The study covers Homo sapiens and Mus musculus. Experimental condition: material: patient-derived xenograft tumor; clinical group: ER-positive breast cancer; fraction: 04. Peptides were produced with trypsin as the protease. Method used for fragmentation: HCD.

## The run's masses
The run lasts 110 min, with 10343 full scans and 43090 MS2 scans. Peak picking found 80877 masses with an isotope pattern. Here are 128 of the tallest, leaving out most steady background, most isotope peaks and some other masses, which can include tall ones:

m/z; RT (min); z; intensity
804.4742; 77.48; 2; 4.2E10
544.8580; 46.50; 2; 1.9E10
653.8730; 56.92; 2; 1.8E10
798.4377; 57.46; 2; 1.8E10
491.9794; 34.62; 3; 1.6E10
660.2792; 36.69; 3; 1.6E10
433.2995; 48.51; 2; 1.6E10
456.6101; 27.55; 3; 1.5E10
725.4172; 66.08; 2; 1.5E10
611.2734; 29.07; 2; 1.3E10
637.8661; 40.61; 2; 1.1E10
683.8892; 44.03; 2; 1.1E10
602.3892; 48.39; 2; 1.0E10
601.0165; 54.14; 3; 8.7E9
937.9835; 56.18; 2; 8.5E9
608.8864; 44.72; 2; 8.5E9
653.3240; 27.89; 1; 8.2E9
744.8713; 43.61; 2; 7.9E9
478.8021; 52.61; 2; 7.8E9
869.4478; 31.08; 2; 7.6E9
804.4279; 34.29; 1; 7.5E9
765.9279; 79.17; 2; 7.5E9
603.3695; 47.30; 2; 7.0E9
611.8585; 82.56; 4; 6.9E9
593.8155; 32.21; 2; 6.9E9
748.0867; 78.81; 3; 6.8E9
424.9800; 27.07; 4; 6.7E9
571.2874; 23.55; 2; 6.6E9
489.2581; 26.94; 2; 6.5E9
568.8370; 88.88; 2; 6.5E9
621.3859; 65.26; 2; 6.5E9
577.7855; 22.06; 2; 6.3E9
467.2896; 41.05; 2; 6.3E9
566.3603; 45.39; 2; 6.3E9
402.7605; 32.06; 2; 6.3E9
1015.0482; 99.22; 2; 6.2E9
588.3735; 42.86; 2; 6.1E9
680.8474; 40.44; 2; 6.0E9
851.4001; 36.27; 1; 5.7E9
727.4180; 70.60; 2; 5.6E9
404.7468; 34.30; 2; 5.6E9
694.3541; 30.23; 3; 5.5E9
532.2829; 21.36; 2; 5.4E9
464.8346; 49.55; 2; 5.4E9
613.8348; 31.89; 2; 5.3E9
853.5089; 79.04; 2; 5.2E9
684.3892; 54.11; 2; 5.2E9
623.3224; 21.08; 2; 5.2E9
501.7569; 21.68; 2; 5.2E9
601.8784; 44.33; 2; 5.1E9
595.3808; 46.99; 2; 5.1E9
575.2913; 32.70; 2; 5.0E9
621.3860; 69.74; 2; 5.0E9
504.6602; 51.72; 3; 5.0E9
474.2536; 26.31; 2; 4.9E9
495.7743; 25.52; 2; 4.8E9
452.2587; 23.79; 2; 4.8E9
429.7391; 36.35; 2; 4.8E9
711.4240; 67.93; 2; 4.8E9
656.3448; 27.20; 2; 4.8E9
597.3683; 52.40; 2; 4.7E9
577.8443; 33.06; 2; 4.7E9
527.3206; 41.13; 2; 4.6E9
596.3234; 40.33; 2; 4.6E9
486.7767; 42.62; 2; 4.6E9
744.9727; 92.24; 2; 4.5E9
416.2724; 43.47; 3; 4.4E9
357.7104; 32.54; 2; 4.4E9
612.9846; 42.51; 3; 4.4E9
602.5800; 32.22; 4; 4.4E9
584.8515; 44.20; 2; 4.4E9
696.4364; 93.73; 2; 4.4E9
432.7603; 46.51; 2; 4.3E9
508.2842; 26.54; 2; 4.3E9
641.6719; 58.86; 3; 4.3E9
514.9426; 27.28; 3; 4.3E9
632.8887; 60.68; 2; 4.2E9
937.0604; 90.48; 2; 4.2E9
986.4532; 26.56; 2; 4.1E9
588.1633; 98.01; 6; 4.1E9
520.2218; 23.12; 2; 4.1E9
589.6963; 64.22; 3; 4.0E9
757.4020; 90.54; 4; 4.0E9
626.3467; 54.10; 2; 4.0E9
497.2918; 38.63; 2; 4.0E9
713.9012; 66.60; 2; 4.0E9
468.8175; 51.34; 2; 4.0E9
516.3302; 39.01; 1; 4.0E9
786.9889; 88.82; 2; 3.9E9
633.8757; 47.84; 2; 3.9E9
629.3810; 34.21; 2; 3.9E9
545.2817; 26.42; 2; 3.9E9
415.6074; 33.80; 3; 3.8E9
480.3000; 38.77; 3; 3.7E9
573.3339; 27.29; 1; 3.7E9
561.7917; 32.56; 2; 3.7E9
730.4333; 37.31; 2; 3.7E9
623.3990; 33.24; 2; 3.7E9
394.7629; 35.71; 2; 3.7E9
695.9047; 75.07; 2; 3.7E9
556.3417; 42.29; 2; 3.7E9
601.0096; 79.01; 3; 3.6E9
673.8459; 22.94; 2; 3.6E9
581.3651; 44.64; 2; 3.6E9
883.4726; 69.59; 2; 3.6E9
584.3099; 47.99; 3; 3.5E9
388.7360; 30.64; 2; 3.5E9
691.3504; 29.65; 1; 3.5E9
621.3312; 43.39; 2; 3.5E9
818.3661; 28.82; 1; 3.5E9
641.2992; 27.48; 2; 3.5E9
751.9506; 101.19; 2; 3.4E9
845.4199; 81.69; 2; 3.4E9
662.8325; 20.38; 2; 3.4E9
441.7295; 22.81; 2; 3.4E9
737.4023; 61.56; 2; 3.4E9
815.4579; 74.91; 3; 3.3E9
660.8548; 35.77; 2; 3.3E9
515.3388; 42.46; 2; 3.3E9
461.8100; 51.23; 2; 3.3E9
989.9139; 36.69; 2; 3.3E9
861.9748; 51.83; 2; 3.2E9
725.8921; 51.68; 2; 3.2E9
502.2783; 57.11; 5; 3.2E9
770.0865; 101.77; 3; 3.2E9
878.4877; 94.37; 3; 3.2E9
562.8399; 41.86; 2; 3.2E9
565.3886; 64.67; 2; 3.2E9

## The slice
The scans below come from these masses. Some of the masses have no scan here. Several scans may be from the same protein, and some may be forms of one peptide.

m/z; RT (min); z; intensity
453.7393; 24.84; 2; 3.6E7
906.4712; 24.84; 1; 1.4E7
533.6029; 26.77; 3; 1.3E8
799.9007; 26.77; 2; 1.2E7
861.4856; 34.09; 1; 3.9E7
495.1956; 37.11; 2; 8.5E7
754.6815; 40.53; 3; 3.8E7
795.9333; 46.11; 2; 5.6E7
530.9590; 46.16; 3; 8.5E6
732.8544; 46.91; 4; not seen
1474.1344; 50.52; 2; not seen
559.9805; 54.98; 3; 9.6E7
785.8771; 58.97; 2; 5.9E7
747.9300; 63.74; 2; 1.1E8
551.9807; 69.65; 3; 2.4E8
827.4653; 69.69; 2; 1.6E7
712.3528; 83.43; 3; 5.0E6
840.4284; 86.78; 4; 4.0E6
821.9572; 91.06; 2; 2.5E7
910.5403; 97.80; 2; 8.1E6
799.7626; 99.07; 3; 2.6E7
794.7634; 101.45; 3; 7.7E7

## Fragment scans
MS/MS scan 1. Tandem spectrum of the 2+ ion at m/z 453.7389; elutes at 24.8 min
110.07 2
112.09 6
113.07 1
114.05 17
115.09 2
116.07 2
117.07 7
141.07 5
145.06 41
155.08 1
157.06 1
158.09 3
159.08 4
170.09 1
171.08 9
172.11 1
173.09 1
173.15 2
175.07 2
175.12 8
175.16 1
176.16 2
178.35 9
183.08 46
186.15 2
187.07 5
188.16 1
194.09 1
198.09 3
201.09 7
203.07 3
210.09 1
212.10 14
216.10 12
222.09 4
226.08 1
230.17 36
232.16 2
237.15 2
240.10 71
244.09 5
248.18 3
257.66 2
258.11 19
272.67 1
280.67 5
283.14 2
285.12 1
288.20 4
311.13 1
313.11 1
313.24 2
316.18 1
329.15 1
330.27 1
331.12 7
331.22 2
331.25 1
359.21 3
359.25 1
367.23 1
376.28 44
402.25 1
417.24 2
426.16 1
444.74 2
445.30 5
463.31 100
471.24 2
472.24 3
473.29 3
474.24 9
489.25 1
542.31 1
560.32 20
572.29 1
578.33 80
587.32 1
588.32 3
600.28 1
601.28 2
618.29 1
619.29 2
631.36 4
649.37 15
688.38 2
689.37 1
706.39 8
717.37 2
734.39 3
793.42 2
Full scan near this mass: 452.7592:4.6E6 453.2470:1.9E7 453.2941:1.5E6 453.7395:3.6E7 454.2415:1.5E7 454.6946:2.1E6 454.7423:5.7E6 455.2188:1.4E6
Candidate: (+42.01)-ASGADSK(+229.16) - 99%
Protein: Transitional endoplasmic reticulum ATPase (VCP, P55072, Homo sapiens) (or a close relative)
Explained peaks:
b_1 114.05
internal SG-28 117.07
internal SG 145.06
internal AD-28 159.08
a_2 173.09
internal DS-28 175.07
b_2-18 183.08
internal AD 187.07
internal SGA-18 198.09
b_2 201.09
internal DS 203.07
internal SGA 216.10
intact tag 230.17
b_3-18 240.10
internal GAD 244.09
b_3 258.11
b_4-18 311.13
y_4-18^2 316.18
b_4 329.15
internal SGAD 331.12
y_1-17 359.25
y_1 376.28
b_5-18 426.16
y_2-18 445.30
y_2 463.31
y_3-18 560.32
y_3 578.33
y_4-18 631.36
y_4 649.37
y_5-18 688.38
y_5-17 689.37
y_5 706.39
y_6 793.42

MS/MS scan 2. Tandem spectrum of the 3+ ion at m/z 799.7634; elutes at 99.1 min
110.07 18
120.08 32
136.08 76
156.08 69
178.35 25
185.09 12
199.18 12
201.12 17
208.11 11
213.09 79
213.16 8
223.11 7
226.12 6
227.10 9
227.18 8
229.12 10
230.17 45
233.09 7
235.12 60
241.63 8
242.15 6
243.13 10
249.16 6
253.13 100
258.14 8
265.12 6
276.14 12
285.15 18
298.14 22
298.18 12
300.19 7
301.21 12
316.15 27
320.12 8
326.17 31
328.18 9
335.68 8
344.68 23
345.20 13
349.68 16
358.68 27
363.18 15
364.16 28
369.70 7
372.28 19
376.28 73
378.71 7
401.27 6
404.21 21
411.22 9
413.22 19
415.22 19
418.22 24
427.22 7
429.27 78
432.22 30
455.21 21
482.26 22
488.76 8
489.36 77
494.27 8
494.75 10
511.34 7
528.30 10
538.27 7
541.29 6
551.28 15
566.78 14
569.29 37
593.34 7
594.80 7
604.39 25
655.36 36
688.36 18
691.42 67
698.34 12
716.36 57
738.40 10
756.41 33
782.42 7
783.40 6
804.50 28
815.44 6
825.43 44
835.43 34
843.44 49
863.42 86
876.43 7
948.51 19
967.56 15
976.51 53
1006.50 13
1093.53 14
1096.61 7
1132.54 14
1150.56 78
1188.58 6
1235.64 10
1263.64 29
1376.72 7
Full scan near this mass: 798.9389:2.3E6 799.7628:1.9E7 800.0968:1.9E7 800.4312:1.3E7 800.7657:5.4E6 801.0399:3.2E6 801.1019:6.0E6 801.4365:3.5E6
Candidate: (+229.16)-DHSFFIPDIEYLSDIK(+229.16) - 99%
Protein: Cytoplasmic 60S subunit biogenesis factor ZNF622 (ZNF622, Q969S3, Homo sapiens)
Explained peaks:
imm(H) 110.07
imm(F) 120.08
imm(Y) 136.08
intact tag 230.17
b_2^2 241.63
b_3-18^2 276.14
b_3^2 285.15
internal LSD-18 298.14
internal LSD 316.15
internal IPD 326.17
b_1 345.20
b_4-18^2 349.68
b_4^2 358.68
y_1 376.28
b_5^2 432.22
internal PDIE 455.21
b_2 482.26
b_6^2 488.76
y_2 489.36
a_3 541.29
b_3-18 551.28
b_3 569.29
b_8^2 594.80
y_3 604.39
a_4 688.36
y_4 691.42
b_4-18 698.34
b_4 716.36
y_5 804.50
a_5 835.43
b_5 863.42
a_6 948.51
y_6 967.56
b_6 976.51
y_7 1096.61
b_8 1188.58

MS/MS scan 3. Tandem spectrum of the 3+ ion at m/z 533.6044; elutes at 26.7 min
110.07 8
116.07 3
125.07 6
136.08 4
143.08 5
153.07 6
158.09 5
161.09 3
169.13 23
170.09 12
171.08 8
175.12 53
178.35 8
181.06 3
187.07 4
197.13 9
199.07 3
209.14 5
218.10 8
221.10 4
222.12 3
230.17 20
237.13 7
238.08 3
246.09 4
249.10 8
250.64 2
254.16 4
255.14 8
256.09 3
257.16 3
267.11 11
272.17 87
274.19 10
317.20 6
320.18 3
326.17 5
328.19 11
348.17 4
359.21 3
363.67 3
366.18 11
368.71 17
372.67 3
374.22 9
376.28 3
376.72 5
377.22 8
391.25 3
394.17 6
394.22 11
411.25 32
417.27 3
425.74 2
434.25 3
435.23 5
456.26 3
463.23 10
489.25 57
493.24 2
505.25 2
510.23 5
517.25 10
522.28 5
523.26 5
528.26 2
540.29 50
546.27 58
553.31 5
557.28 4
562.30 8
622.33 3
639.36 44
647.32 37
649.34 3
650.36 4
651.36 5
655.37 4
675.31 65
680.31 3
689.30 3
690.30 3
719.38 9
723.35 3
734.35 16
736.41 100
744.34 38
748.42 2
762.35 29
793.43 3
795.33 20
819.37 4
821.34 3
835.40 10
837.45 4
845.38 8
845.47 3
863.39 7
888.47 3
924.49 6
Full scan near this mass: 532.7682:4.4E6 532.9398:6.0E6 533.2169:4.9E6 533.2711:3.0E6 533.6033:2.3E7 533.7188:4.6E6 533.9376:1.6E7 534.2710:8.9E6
Candidate: (+229.16)-SGDGESTPVEHVR - 99%
Protein: Cytoplasmic FMR1-interacting protein 1 (Cyfip1, Q7TMB8, Mus musculus)
Explained peaks:
imm(H) 110.07
y_1-17 158.09
internal PV-28 169.13
y_1 175.12
internal GE 187.07
internal PV 197.13
internal HV-28 209.14
intact tag 230.17
internal HV 237.13
internal EH-18 249.10
y_2-17 257.16
internal EH 267.11
y_2 274.19
b_1 317.20
y_5^2 320.18
internal PVE 326.17
internal VEH-18 348.17
internal VEH 366.18
y_6^2 368.71
b_2 374.22
y_3-17 394.22
y_3 411.25
internal PVEH 463.23
b_3 489.25
y_4-18 522.28
y_4-17 523.26
b_4-18 528.26
y_4 540.29
b_4 546.27
internal PVEHV 562.30
y_5-17 622.33
y_5 639.36
a_5 647.32
b_5 675.31
y_6-17 719.38
a_6 734.35
y_6 736.41
b_6-18 744.34
b_6 762.35
a_7 835.40
y_7 837.45
b_7-18 845.38
b_7 863.39
y_8 924.49

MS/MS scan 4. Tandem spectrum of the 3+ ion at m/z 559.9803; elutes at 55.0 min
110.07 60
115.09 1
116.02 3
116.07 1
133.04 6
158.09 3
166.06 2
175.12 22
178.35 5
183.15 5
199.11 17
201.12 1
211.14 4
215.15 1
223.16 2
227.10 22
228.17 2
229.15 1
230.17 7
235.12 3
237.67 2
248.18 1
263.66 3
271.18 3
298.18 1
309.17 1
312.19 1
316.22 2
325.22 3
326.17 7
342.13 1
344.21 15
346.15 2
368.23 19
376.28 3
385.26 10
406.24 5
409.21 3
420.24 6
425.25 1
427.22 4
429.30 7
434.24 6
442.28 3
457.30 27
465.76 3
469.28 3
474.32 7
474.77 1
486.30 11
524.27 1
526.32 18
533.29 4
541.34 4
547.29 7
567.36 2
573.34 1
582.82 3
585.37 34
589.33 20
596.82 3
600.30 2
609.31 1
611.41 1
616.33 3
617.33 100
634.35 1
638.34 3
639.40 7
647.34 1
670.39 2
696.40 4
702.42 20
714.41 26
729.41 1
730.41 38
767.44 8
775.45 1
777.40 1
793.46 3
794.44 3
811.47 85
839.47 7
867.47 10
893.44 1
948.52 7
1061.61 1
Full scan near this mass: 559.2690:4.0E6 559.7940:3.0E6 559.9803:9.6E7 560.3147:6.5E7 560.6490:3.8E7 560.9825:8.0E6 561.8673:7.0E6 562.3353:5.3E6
Candidate: (+229.16)-NLC(+57.02)IHPEVTPLR - 99%
Protein: General transcription and DNA repair factor IIH helicase subunit XPD (ERCC2, P18074, Homo sapiens)
Explained peaks:
imm(H) 110.07
imm(C(cam)) 133.04
y_1-17 158.09
y_1 175.12
internal PL-28 183.15
internal TP 199.11
internal VT 201.12
internal PL 211.14
internal PE 227.10
intact tag 230.17
internal HP 235.12
y_2-17 271.18
internal VTP 298.18
internal TPL 312.19
a_1 316.22
internal PEV 326.17
b_1 344.21
y_3-17 368.23
y_3 385.26
y_7^2 406.24
internal PEVT 427.22
a_2 429.30
b_5^2 434.24
b_2 457.30
y_8-18^2 465.76
y_4-17 469.28
y_8^2 474.77
y_4 486.30
internal PEVTP 524.27
b_7^2 547.29
y_5-18 567.36
y_5 585.37
a_3 589.33
b_8^2 596.82
b_3-17 600.30
b_3 617.33
b_9-18^2 638.34
b_9^2 647.34
y_6-18 696.40
a_4 702.42
y_6 714.41
b_4 730.41
y_7-18 793.46
y_7-17 794.44
y_7 811.47
a_5 839.47
b_5 867.47
y_8 948.52
y_9 1061.61

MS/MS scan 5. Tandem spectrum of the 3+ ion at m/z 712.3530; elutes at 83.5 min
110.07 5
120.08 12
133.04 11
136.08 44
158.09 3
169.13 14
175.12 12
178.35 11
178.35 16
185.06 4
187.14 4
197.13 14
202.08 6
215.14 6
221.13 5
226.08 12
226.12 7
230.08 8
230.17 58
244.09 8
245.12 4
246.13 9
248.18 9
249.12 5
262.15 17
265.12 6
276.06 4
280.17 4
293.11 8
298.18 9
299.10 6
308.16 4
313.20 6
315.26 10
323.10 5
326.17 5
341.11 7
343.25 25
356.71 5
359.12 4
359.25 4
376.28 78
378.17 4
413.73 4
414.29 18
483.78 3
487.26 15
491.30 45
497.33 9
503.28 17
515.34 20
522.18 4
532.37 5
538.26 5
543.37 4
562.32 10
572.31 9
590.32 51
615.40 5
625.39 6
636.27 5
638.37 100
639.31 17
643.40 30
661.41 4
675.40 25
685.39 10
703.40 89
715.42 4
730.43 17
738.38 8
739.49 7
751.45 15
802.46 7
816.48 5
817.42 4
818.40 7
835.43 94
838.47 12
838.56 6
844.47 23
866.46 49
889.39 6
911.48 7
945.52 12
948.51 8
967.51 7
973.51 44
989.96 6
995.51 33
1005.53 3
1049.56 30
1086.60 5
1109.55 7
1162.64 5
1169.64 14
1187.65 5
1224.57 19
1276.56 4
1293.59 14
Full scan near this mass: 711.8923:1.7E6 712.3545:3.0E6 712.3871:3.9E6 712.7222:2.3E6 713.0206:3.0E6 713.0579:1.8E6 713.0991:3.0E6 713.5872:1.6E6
Candidate: (+229.16)-LC(+57.02)SLYENDC(+57.02)IFDK(+229.16) - 99%
Protein: Serine/threonine-protein phosphatase 2A 55 kDa regulatory subunit B alpha isoform (PPP2R2A, P63151, Homo sapiens) (or a close relative)
Explained peaks:
imm(F) 120.08
imm(C(cam)) 133.04
imm(Y) 136.08
internal ND-28 202.08
internal EN-18 226.08
internal ND 230.08
intact tag 230.17
internal EN 244.09
internal YE-28 265.12
internal DC(+57.02) 276.06
internal YE 293.11
a_1 315.26
internal END-18 341.11
b_1 343.25
internal END 359.12
y_1-17 359.25
y_1 376.28
y_2 491.30
b_2 503.28
internal YEND 522.18
a_3 562.32
b_3-18 572.31
b_3 590.32
y_3 638.37
a_4 675.40
b_4-18 685.39
b_4 703.40
y_4 751.45
a_5 838.47
b_5 866.46
y_5 911.48
a_6 967.51
b_6 995.51
b_7 1109.55
b_8 1224.57

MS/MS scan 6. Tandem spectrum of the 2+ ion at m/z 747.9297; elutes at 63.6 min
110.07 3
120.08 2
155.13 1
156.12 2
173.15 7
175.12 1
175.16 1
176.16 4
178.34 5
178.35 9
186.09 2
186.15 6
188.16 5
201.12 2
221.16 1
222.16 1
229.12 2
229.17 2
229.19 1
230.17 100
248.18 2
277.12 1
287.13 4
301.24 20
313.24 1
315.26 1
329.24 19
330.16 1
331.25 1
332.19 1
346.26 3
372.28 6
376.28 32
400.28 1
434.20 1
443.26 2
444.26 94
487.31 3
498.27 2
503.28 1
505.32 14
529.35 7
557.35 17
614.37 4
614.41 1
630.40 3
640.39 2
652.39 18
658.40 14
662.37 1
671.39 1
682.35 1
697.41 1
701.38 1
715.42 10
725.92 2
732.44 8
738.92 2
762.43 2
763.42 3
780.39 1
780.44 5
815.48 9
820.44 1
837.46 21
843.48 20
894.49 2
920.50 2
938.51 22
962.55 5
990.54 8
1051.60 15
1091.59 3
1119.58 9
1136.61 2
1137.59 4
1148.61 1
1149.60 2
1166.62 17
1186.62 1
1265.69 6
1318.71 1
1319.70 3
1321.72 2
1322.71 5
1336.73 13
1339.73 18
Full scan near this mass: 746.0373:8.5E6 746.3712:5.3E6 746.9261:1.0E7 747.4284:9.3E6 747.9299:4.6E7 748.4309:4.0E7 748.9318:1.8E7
Candidate: (+229.16)-VDITGQFEK(+229.16) - 99%
Protein: Cysteine--tRNA ligase, cytoplasmic (CARS1, P49589, Homo sapiens)
Explained peaks:
imm(F) 120.08
internal GQ 186.09
internal DI-28 201.12
internal DI 229.12
intact tag 230.17
internal FE 277.12
internal TGQ 287.13
a_1 301.24
b_1 329.24
internal DIT 330.16
y_1 376.28
internal TGQF 434.20
b_2 444.26
y_2-18 487.31
y_2 505.32
a_3 529.35
b_3 557.35
a_4 630.40
b_4-18 640.39
y_3 652.39
b_4 658.40
b_5-18 697.41
b_5 715.42
precursor-18^2 738.92
y_4-18 762.43
y_4-17 763.42
y_4 780.44
a_6 815.48
y_5-17 820.44
y_5 837.46
b_6 843.48
y_6-18 920.50
y_6 938.51
a_7 962.55
b_7 990.54
y_7 1051.60
a_8 1091.59
b_8 1119.58
y_8-18 1148.61
y_8-17 1149.60
y_8 1166.62

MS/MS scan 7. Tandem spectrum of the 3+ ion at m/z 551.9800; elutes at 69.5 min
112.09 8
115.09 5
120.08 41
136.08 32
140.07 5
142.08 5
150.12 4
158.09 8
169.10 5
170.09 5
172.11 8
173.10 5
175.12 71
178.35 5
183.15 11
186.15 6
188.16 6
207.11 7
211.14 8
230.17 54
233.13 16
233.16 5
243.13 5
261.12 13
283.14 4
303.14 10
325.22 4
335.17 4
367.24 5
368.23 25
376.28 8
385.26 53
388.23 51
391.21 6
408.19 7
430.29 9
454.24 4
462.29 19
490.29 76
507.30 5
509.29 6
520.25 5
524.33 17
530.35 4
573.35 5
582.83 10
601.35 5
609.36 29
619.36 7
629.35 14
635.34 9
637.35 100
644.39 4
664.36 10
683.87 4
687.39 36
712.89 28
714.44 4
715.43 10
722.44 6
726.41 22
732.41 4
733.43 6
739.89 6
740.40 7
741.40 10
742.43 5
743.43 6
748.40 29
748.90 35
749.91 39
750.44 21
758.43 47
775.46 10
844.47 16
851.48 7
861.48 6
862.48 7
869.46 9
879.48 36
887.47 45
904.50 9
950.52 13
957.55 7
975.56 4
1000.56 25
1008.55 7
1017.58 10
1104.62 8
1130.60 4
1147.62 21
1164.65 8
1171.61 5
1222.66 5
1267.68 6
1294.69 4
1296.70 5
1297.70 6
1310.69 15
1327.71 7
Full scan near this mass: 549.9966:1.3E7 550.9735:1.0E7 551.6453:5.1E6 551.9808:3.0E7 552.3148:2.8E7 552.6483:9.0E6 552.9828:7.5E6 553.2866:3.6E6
Candidate: (+229.16)-PYFLEAYRPIR - 99%
Protein: Transitional endoplasmic reticulum ATPase (VCP, P55072, Homo sapiens)
Explained peaks:
imm(R-17) 112.09
imm(F) 120.08
imm(Y) 136.08
y_1-17 158.09
y_1 175.12
internal PI-28 183.15
internal PI 211.14
intact tag 230.17
internal LE 243.13
y_3-18 367.24
y_3-17 368.23
y_3 385.26
y_6^2 388.23
internal AYR 391.21
a_2 462.29
b_2 490.29
y_8^2 509.29
internal EAYR 520.25
y_4-17 524.33
y_9^2 582.83
a_3 609.36
b_8^2 635.34
b_3 637.35
y_10^2 664.36
b_9^2 683.87
y_5-17 687.39
a_4 722.44
b_4 750.44
y_6-17 758.43
y_6 775.46
a_5 851.48
b_5 879.48
y_7-17 887.47
y_7 904.50
b_6 950.52
y_8-17 1000.56
y_8 1017.58
y_9-17 1147.62
y_9 1164.65
y_10-17 1310.69
y_10 1327.71

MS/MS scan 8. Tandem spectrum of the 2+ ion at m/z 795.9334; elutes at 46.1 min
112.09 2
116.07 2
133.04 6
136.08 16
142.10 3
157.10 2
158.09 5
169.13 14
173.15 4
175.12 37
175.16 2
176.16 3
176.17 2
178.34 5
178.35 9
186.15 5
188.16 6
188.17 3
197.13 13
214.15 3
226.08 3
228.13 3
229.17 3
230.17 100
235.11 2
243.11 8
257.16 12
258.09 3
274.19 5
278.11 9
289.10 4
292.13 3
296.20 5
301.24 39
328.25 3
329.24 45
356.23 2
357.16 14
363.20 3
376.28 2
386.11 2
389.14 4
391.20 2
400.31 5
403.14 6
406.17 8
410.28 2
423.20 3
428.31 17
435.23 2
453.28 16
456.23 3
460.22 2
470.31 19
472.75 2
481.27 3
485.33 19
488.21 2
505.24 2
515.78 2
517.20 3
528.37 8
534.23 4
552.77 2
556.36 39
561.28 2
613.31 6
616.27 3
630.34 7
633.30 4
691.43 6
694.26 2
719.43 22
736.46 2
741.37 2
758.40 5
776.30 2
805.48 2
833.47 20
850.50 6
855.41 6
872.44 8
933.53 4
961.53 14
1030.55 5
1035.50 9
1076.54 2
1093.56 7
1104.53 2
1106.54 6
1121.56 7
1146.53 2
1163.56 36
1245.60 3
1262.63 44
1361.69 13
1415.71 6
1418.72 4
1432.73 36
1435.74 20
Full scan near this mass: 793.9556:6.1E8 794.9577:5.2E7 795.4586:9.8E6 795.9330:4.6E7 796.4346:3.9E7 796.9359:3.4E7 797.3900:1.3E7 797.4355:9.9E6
Candidate: (+229.16)-VVGAYNQC(+57.02)PVVR - 99%
Protein: GH3 domain-containing protein (GHDC, Q8N2G8, Homo sapiens)
Explained peaks:
imm(R-17) 112.09
imm(C(cam)) 133.04
imm(Y) 136.08
internal VG 157.10
y_1-17 158.09
internal PV-28 169.13
y_1 175.12
internal PV 197.13
internal VGA 228.13
intact tag 230.17
internal AY 235.11
internal NQ 243.11
y_2-17 257.16
internal C(+57.02)P 258.09
y_2 274.19
internal YN 278.11
internal QC(+57.02) 289.10
internal GAY 292.13
internal PVV 296.20
a_1 301.24
b_1 329.24
y_3-17 356.23
internal C(+57.02)PV 357.16
internal VGAY 391.20
a_2 400.31
internal NQC(+57.02) 403.14
internal YNQ 406.17
b_2 428.31
y_4-17 453.28
internal C(+57.02)PVV 456.23
y_4 470.31
b_3 485.33
a_4 528.37
b_4 556.36
y_5-17 613.31
y_5 630.34
a_5 691.43
b_5 719.43
y_6-17 741.37
y_6 758.40
a_6 805.48
b_6 833.47
y_7-17 855.41
y_7 872.44
a_7 933.53
b_7 961.53
y_8 1035.50
a_8 1093.56
b_8-17 1104.53
y_9 1106.54
b_8 1121.56
y_10-17 1146.53
y_10 1163.56
y_11-17 1245.60
y_11 1262.63

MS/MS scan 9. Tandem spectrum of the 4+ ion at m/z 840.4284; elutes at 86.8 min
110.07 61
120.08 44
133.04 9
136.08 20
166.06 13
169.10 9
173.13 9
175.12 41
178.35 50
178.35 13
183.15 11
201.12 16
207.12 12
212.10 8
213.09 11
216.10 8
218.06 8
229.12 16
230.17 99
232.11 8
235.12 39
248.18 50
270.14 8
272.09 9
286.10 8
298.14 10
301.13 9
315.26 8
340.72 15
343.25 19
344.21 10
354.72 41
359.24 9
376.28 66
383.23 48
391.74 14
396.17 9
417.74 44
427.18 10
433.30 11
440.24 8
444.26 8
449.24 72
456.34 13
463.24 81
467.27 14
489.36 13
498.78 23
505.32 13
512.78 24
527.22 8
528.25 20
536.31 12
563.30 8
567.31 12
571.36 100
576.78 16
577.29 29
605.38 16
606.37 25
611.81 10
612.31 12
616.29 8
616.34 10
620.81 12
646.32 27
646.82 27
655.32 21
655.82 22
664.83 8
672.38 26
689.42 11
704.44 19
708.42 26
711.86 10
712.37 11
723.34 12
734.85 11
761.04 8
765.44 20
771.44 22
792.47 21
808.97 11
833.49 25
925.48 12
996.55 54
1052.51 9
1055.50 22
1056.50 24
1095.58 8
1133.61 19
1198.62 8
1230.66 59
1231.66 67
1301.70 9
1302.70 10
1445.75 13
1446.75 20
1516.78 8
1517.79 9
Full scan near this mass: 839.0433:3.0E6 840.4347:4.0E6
Candidate: (+229.16)-LLDHGC(+57.02)VESSILDSSAGSAPHYEVFVALR - 99%
Protein: GH3 domain-containing protein (GHDC, Q8N2G8, Homo sapiens)
Explained peaks:
imm(H) 110.07
imm(F) 120.08
imm(C(cam)) 133.04
imm(Y) 136.08
internal AP 169.10
internal SI-28 173.13
y_1 175.12
internal SI 201.12
internal PH-28 207.12
internal SAG 216.10
internal GC(+57.02) 218.06
internal LD 229.12
intact tag 230.17
internal PH 235.12
internal HY 301.13
a_1 315.26
b_1 343.25
y_6-17^2 344.21
b_4^2 354.72
y_3 359.24
b_5^2 383.23
b_2 456.34
b_6^2 463.24
y_8^2 498.78
b_7^2 512.78
internal PHYE 527.22
y_9^2 567.31
b_3 571.36
b_8^2 577.29
y_5 605.38
b_9-18^2 611.81
b_9-18^2 13C 612.31
b_9^2 620.81
b_10-18^2 655.32
b_10-18^2 13C 655.82
y_6 704.44
b_4 708.42
b_11-18^2 711.86
b_11-18^2 13C 712.37
b_5 765.44
y_7 833.49
b_6 925.48
y_8 996.55
y_9 1133.61
y_10 1230.66
y_10 13C 1231.66
y_11 1301.70
y_11 13C 1302.70
y_13 1445.75
y_13 13C 1446.75
y_14 1516.78
y_14 13C 1517.79

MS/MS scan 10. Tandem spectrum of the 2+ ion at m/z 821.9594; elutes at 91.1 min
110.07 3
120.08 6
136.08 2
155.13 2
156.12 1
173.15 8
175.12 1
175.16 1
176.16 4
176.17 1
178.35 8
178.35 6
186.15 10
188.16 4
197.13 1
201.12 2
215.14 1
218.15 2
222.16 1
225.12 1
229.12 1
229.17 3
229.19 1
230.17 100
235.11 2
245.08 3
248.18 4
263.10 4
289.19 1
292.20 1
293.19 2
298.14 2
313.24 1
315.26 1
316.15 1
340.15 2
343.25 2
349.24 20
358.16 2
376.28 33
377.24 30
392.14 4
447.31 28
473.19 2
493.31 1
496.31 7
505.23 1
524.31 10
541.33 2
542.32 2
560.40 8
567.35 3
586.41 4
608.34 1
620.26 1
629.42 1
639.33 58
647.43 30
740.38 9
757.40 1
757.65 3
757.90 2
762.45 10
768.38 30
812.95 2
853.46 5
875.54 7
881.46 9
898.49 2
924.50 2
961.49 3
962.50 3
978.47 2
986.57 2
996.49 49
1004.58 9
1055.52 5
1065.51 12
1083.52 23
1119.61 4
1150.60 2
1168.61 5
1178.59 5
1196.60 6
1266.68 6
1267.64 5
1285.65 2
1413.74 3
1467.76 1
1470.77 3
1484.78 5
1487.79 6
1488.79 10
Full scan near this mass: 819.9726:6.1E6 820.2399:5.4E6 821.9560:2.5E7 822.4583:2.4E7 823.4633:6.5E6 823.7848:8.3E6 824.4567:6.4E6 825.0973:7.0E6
Candidate: (+229.16)-FFDELDSIAK(+229.16) - 99%
Protein: Transitional endoplasmic reticulum ATPase (VCP, P55072, Homo sapiens)
Explained peaks:
imm(F) 120.08
internal SI 201.12
internal LD 229.12
intact tag 230.17
internal FD-28 235.11
internal DE 245.08
internal FD 263.10
internal LDS-18 298.14
internal LDS 316.15
internal DEL-18 340.15
a_1 349.24
internal DEL 358.16
y_1 376.28
b_1 377.24
internal FDE 392.14
y_2 447.31
internal DELD 473.19
a_2 496.31
internal FDEL 505.23
b_2 524.31
y_3 560.40
y_4-18 629.42
b_3 639.33
y_4 647.43
a_4 740.38
y_5 762.45
b_4 768.38
precursor-18^2 812.95
a_5 853.46
y_6 875.54
b_5 881.46
b_6-18 978.47
y_7-18 986.57
b_6 996.49
y_7 1004.58
a_7 1055.52
b_7-18 1065.51
b_7 1083.52
y_8 1119.61
a_8 1168.61
b_8-18 1178.59
b_8 1196.60
y_9 1266.68
b_9 1267.64

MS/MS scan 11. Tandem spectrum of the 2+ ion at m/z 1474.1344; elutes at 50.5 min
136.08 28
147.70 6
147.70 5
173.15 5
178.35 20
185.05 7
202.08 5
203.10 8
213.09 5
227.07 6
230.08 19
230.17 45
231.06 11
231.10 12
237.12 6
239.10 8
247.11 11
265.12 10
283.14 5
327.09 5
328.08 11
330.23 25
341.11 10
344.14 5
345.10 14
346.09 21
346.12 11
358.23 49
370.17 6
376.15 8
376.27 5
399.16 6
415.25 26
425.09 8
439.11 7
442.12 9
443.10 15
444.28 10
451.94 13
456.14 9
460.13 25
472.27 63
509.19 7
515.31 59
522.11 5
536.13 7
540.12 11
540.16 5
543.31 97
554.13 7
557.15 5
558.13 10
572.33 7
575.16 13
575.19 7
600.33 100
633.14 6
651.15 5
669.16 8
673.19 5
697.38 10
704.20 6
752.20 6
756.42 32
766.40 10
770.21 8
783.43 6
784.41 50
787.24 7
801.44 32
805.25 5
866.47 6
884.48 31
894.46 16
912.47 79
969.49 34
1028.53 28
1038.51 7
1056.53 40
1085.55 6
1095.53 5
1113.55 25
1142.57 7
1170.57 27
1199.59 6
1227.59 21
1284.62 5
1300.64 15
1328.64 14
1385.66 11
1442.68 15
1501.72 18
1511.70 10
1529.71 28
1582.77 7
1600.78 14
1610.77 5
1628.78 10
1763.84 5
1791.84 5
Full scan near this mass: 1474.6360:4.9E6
Candidate: (+229.16)-QGGAGPSQGSGGGTGGSVYTEDNDDDLYG - 99%
Protein: Transitional endoplasmic reticulum ATPase (VCP, P55072, Homo sapiens)
Explained peaks:
imm(Y) 136.08
internal GSG 202.08
internal TE-28 203.10
internal TE-18 213.09
internal DN 230.08
intact tag 230.17
internal DD 231.06
internal TE 231.10
internal YT-28 237.12
y_2 239.10
internal YT-18 247.11
internal YT 265.12
internal GAGP 283.14
a_1 330.23
internal DDL 344.14
internal DND 345.10
internal DDD 346.09
internal TED 346.12
b_1 358.23
internal GPSQ 370.17
b_2 415.25
a_3 444.28
internal DNDD 460.13
b_3 472.27
internal YTED 509.19
a_4 515.31
b_4 543.31
a_5 572.33
b_5 600.33
b_6 697.38
a_7 756.42
b_7-18 766.40
b_7 784.41
a_8 884.48
b_8-18 894.46
b_8 912.47
b_9 969.49
a_10 1028.53
b_10-18 1038.51
b_10 1056.53
a_11 1085.55
b_11-18 1095.53
b_11 1113.55
a_12 1142.57
b_12 1170.57
a_13 1199.59
b_13 1227.59
a_14 1300.64
b_14 1328.64
b_15 1385.66
b_16 1442.68
a_17 1501.72
b_17-18 1511.70
b_17 1529.71
a_18 1600.78
b_18-18 1610.77
b_18 1628.78
a_19 1763.84
b_19 1791.84

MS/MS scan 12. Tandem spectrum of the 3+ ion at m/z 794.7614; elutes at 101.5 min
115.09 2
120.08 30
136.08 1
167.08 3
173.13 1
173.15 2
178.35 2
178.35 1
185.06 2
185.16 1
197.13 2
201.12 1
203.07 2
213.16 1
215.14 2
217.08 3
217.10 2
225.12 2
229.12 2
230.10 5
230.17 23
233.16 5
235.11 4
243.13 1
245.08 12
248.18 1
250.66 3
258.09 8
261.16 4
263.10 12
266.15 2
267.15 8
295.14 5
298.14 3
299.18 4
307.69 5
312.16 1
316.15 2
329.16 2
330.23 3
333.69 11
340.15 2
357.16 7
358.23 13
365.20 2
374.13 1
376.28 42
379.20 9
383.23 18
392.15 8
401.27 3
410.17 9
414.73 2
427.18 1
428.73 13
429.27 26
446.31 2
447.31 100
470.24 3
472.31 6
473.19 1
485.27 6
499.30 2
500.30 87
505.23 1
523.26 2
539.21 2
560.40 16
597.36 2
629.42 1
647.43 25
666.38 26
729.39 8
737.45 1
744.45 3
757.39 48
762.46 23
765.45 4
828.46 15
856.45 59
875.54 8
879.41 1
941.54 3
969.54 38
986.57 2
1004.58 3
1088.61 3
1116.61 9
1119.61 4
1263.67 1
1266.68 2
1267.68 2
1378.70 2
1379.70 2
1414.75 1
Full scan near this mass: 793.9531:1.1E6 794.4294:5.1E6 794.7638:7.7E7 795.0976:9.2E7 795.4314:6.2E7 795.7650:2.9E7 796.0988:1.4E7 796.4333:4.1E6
Relative to scan 10, the neutral mass is about 739.36 Da heavier. The peaks in common include scan 10's y_2, y_3, y_4, y_5, y_6, y_7, y_8 and y_9. Shifted by that mass: scan 10's b_1 to 1116.61 (b_8 here), b_2 to 1263.67 (b_9 here), b_3 to 1378.70 (b_10 here).
Candidate: (+229.16)-QAAPC(+57.02)VLFFDELDSIAK(+229.16) - 99%
Protein: Transitional endoplasmic reticulum ATPase (VCP, P55072, Homo sapiens)
Explained peaks:
imm(F) 120.08
internal SI-28 173.13
internal DS-18 185.06
internal VL-28 185.16
internal SI 201.12
internal DS 203.07
internal VL 213.16
internal EL-28 215.14
internal DE-28 217.08
internal EL-18 225.12
internal LD 229.12
internal PC(+57.02)-28 230.10
intact tag 230.17
internal LF-28 233.16
internal FD-28 235.11
internal EL 243.13
internal DE 245.08
internal PC(+57.02) 258.09
internal LF 261.16
internal FD 263.10
internal FF-28 267.15
internal FF 295.14
internal LDS-18 298.14
internal LDS 316.15
a_1 330.23
internal PC(+57.02)V 357.16
b_1 358.23
internal FDE-18 374.13
y_1 376.28
internal FDE 392.15
a_2 401.27
internal FFD 410.17
b_2 429.27
y_2 447.31
internal PC(+57.02)VL 470.24
a_3 472.31
internal DELD 473.19
b_3 500.30
internal FDEL 505.23
internal LFFD 523.26
internal FFDE 539.21
y_3 560.40
b_4 597.36
y_4-18 629.42
y_4 647.43
a_5 729.39
y_5-18 744.45
b_5 757.39
y_5 762.46
a_6 828.46
b_6 856.45
y_6 875.54
a_7 941.54
b_7 969.54
y_7-18 986.57
y_7 1004.58
a_8 1088.61
b_8 1116.61
y_8 1119.61
b_9 1263.67
y_9 1266.68
y_9 13C 1267.68
b_10 1378.70
b_10 13C 1379.70

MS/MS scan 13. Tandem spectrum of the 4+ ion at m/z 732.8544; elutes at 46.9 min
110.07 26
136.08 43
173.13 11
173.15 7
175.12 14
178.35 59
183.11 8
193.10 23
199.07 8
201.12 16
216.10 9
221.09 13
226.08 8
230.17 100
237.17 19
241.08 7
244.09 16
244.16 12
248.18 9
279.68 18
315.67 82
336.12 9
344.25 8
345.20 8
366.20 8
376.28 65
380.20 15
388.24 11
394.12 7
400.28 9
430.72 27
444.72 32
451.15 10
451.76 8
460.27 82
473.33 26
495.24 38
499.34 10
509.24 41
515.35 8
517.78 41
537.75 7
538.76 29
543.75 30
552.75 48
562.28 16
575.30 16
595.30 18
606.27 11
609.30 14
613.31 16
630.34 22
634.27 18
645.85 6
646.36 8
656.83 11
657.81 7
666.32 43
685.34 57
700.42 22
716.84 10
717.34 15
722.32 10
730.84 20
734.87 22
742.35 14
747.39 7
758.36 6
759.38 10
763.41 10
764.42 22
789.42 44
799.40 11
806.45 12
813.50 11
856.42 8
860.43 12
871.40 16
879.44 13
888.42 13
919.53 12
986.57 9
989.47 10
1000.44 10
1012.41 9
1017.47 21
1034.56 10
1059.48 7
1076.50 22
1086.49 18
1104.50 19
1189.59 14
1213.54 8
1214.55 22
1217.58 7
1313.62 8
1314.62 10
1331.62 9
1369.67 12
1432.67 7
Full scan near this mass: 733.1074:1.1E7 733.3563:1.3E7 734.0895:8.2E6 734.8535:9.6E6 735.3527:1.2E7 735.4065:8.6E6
Candidate: (+229.16)-REDEEESLNEVGYDDIGGC(+57.02)RK(+229.16) - 99%
Protein: Transitional endoplasmic reticulum ATPase (VCP, P55072, Homo sapiens)
Explained peaks:
imm(Y) 136.08
internal SL-28 173.13
internal SL-18 183.11
internal GY-28 193.10
internal SL 201.12
internal NE-28 216.10
internal GY 221.09
internal NE-18 226.08
intact tag 230.17
internal NE 244.09
b_3^2 315.67
internal GYD 336.12
y_1 376.28
b_4^2 380.20
internal YDD 394.12
b_5^2 444.72
internal GYDD 451.15
y_6-17^2 451.76
y_6^2 460.27
b_6^2 509.24
y_2-17 515.35
y_7^2 517.78
b_7-18^2 543.75
b_7^2 552.75
y_8^2 575.30
b_8^2 609.30
b_3-17 613.31
b_3 630.34
y_9^2 656.83
b_9-17^2 657.81
b_9^2 666.32
y_10^2 685.34
b_10-17^2 722.32
b_10^2 730.84
y_11^2 734.87
b_4-17 742.35
b_4 759.38
y_5-17 789.42
y_12^2 799.40
y_5 806.45
y_13^2 856.42
a_5 860.43
b_5-17 871.40
b_5 888.42
y_6 919.53
a_6 989.47
b_6-17 1000.44
b_6 1017.47
y_7 1034.56
y_17-18^2 1076.50
b_7-18 1086.49
b_7 1104.50
a_8 1189.59
b_8 1217.58
b_9-18 1313.62
b_9-18 13C 1314.62
b_9 1331.62
y_10 1369.67

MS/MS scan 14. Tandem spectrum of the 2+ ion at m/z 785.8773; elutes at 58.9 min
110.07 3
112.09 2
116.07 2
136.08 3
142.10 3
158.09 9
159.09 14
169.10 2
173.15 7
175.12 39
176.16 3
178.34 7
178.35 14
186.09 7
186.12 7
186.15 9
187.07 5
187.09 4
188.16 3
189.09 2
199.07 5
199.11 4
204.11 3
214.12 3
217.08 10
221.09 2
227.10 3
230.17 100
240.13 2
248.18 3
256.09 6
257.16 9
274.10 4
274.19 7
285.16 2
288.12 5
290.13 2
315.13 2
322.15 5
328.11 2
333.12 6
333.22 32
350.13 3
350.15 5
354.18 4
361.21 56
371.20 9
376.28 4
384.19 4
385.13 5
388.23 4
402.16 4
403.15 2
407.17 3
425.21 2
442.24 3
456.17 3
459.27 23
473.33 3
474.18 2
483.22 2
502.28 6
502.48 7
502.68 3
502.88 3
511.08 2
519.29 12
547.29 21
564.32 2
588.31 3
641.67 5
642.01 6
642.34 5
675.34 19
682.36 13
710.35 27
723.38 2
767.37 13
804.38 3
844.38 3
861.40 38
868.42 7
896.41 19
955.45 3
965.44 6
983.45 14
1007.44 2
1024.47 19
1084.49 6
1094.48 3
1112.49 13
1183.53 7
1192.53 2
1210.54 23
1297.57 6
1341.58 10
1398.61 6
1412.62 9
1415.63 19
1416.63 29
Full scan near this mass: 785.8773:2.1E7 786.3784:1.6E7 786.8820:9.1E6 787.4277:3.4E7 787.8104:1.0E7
Candidate: (+229.16)-MW(+15.99)FGESEANVR - 99%
Protein: Transitional endoplasmic reticulum ATPase (VCP, P55072, Homo sapiens)
Explained peaks:
imm(R-17) 112.09
y_1-17 158.09
imm(W) 159.09
y_1 175.12
internal AN 186.09
internal NV-28 186.12
internal GE 187.07
internal ES-28 189.09
internal ES-18 199.07
internal NV 214.12
internal ES 217.08
intact tag 230.17
internal GES-18 256.09
y_2-17 257.16
internal GES 274.10
y_2 274.19
internal ANV 285.16
internal SEA 288.12
internal EAN 315.13
internal W(+15.99)F-28 322.15
a_1 333.22
internal W(+15.99)F 350.15
b_1 361.21
y_3-17 371.20
y_3 388.23
internal SEAN 402.16
internal GESE 403.15
internal W(+15.99)FG 407.17
y_4-17 442.24
y_4 459.27
y_5 588.31
y_6 675.34
a_3 682.36
b_3 710.35
b_4 767.37
y_7 804.38
y_8-17 844.38
y_8 861.40
a_5 868.42
b_5 896.41
a_6 955.45
b_6-18 965.44
b_6 983.45
a_7 1084.49
b_7-18 1094.48
b_7 1112.49
b_8 1183.53
y_10-18 1192.53
y_10 1210.54
b_9 1297.57

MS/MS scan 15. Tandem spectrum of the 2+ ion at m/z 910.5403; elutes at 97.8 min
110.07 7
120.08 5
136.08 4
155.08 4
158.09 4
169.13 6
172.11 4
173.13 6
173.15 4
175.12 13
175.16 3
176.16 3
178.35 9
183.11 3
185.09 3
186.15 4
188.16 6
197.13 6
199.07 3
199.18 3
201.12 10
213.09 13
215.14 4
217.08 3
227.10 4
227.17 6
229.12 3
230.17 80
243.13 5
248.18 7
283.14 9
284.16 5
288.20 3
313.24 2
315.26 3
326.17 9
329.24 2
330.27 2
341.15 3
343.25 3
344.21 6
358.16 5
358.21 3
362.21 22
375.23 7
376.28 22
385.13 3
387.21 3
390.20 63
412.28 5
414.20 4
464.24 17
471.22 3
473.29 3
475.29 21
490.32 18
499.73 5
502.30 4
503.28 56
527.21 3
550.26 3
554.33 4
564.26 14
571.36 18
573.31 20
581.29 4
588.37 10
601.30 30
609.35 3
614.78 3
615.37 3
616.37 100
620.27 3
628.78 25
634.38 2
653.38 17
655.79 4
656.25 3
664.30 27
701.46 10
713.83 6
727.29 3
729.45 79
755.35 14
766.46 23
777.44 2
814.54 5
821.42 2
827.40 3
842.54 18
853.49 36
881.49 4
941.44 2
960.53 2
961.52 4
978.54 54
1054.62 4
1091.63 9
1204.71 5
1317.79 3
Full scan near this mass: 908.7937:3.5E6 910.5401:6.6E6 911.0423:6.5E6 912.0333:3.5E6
Candidate: (+229.16)-C(+57.02)ILLIPDIYNK(+229.16) - 99%
Protein: Actin-related protein 8 (ACTR8, Q9H981, Homo sapiens)
Explained peaks:
imm(Y) 136.08
internal PD-28 185.09
internal IL-28 199.18
internal DI-28 201.12
internal PD 213.09
internal IL 227.17
internal DI 229.12
intact tag 230.17
internal IPD 326.17
a_1 362.21
y_1 376.28
b_1 390.20
y_2-17 473.29
a_2 475.29
y_2 490.32
b_2 503.28
a_3 588.37
b_3 616.37
y_3 653.38
a_4 701.46
b_4 729.45
y_4 766.46
a_5 814.54
b_5 842.54
y_5 881.49
y_6-18 960.53
y_6-17 961.52
y_6 978.54
b_7 1054.62
y_7 1091.63
y_8 1204.71
y_9 1317.79

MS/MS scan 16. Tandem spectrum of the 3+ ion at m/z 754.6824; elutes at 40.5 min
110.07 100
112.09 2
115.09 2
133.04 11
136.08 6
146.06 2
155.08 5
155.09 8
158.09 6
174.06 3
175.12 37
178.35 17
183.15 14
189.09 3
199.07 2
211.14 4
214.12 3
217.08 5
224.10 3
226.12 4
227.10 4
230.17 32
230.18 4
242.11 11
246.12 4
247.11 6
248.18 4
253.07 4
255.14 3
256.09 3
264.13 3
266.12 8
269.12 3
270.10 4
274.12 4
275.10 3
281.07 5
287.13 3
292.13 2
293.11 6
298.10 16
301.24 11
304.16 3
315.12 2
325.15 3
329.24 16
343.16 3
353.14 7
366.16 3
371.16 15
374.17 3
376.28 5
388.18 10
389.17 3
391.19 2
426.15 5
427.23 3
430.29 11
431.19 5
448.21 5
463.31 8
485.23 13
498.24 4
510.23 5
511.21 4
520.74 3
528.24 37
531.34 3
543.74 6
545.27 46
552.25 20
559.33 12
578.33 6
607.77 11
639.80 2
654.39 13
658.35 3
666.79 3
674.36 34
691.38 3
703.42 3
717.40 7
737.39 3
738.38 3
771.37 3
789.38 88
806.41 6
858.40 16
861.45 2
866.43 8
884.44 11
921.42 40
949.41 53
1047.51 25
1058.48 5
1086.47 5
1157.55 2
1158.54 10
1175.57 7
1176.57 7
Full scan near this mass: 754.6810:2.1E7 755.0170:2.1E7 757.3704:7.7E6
Candidate: unidentified
Several fragments fit a peptide of similar m/z: (+229.16)-VTEDDC(+57.02)HQYEPIPGSER [z=3] - y_1 175.12, y_2 304.16, y_3 391.19, b_2 430.29, y_4 448.21, y_5 545.27, b_3 559.33, y_6 658.35, b_4 674.36, b_5 789.38, y_8 884.44, b_6 949.41, y_9 1047.51, b_7 1086.47, y_10 1175.57

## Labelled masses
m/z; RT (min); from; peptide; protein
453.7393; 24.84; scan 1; (+42.01)-ASGADSK(+229.16); VCP (or a close relative)
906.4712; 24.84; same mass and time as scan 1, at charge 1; (+42.01)-ASGADSK(+229.16); VCP (or a close relative)
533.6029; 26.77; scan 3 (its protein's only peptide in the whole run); (+229.16)-SGDGESTPVEHVR; Cyfip1 (rests on one peptide)
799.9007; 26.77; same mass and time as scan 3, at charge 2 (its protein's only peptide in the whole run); (+229.16)-SGDGESTPVEHVR; Cyfip1 (rests on one peptide)
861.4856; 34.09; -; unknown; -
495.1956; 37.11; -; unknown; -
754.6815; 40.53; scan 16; unknown; -
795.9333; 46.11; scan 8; (+229.16)-VVGAYNQC(+57.02)PVVR; GHDC
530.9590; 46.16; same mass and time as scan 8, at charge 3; (+229.16)-VVGAYNQC(+57.02)PVVR; GHDC
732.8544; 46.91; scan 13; (+229.16)-REDEEESLNEVGYDDIGGC(+57.02)RK(+229.16); VCP
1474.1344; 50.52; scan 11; (+229.16)-QGGAGPSQGSGGGTGGSVYTEDNDDDLYG; VCP
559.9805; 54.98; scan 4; (+229.16)-NLC(+57.02)IHPEVTPLR; ERCC2
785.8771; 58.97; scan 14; (+229.16)-MW(+15.99)FGESEANVR; VCP
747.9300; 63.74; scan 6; (+229.16)-VDITGQFEK(+229.16); CARS1
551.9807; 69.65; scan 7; (+229.16)-PYFLEAYRPIR; VCP
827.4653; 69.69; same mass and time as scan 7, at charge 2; (+229.16)-PYFLEAYRPIR; VCP
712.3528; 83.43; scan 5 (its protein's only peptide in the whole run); (+229.16)-LC(+57.02)SLYENDC(+57.02)IFDK(+229.16); PPP2R2A (or a close relative) (rests on one peptide)
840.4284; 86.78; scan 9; (+229.16)-LLDHGC(+57.02)VESSILDSSAGSAPHYEVFVALR; GHDC
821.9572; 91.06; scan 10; (+229.16)-FFDELDSIAK(+229.16); VCP
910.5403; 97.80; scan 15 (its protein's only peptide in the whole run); (+229.16)-C(+57.02)ILLIPDIYNK(+229.16); ACTR8 (rests on one peptide)
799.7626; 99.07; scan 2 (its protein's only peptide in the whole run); (+229.16)-DHSFFIPDIEYLSDIK(+229.16); ZNF622 (rests on one peptide)
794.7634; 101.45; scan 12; (+229.16)-QAAPC(+57.02)VLFFDELDSIAK(+229.16); VCP

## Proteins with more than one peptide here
- Scans 1, 7, 10, 11, 12, 13 and 14: 7 peptides of Transitional endoplasmic reticulum ATPase (VCP, P55072, Homo sapiens). These scans cover residues 2-8, 137-147, 191-211, 550-560, 568-584 and 778-806 of its 806 residues. 1 of the peptides could also come from a close relative.
- Scans 8 and 9: 2 peptides of GH3 domain-containing protein (GHDC, Q8N2G8, Homo sapiens). These scans cover residues 370-381 and 418-446 of its 530 residues.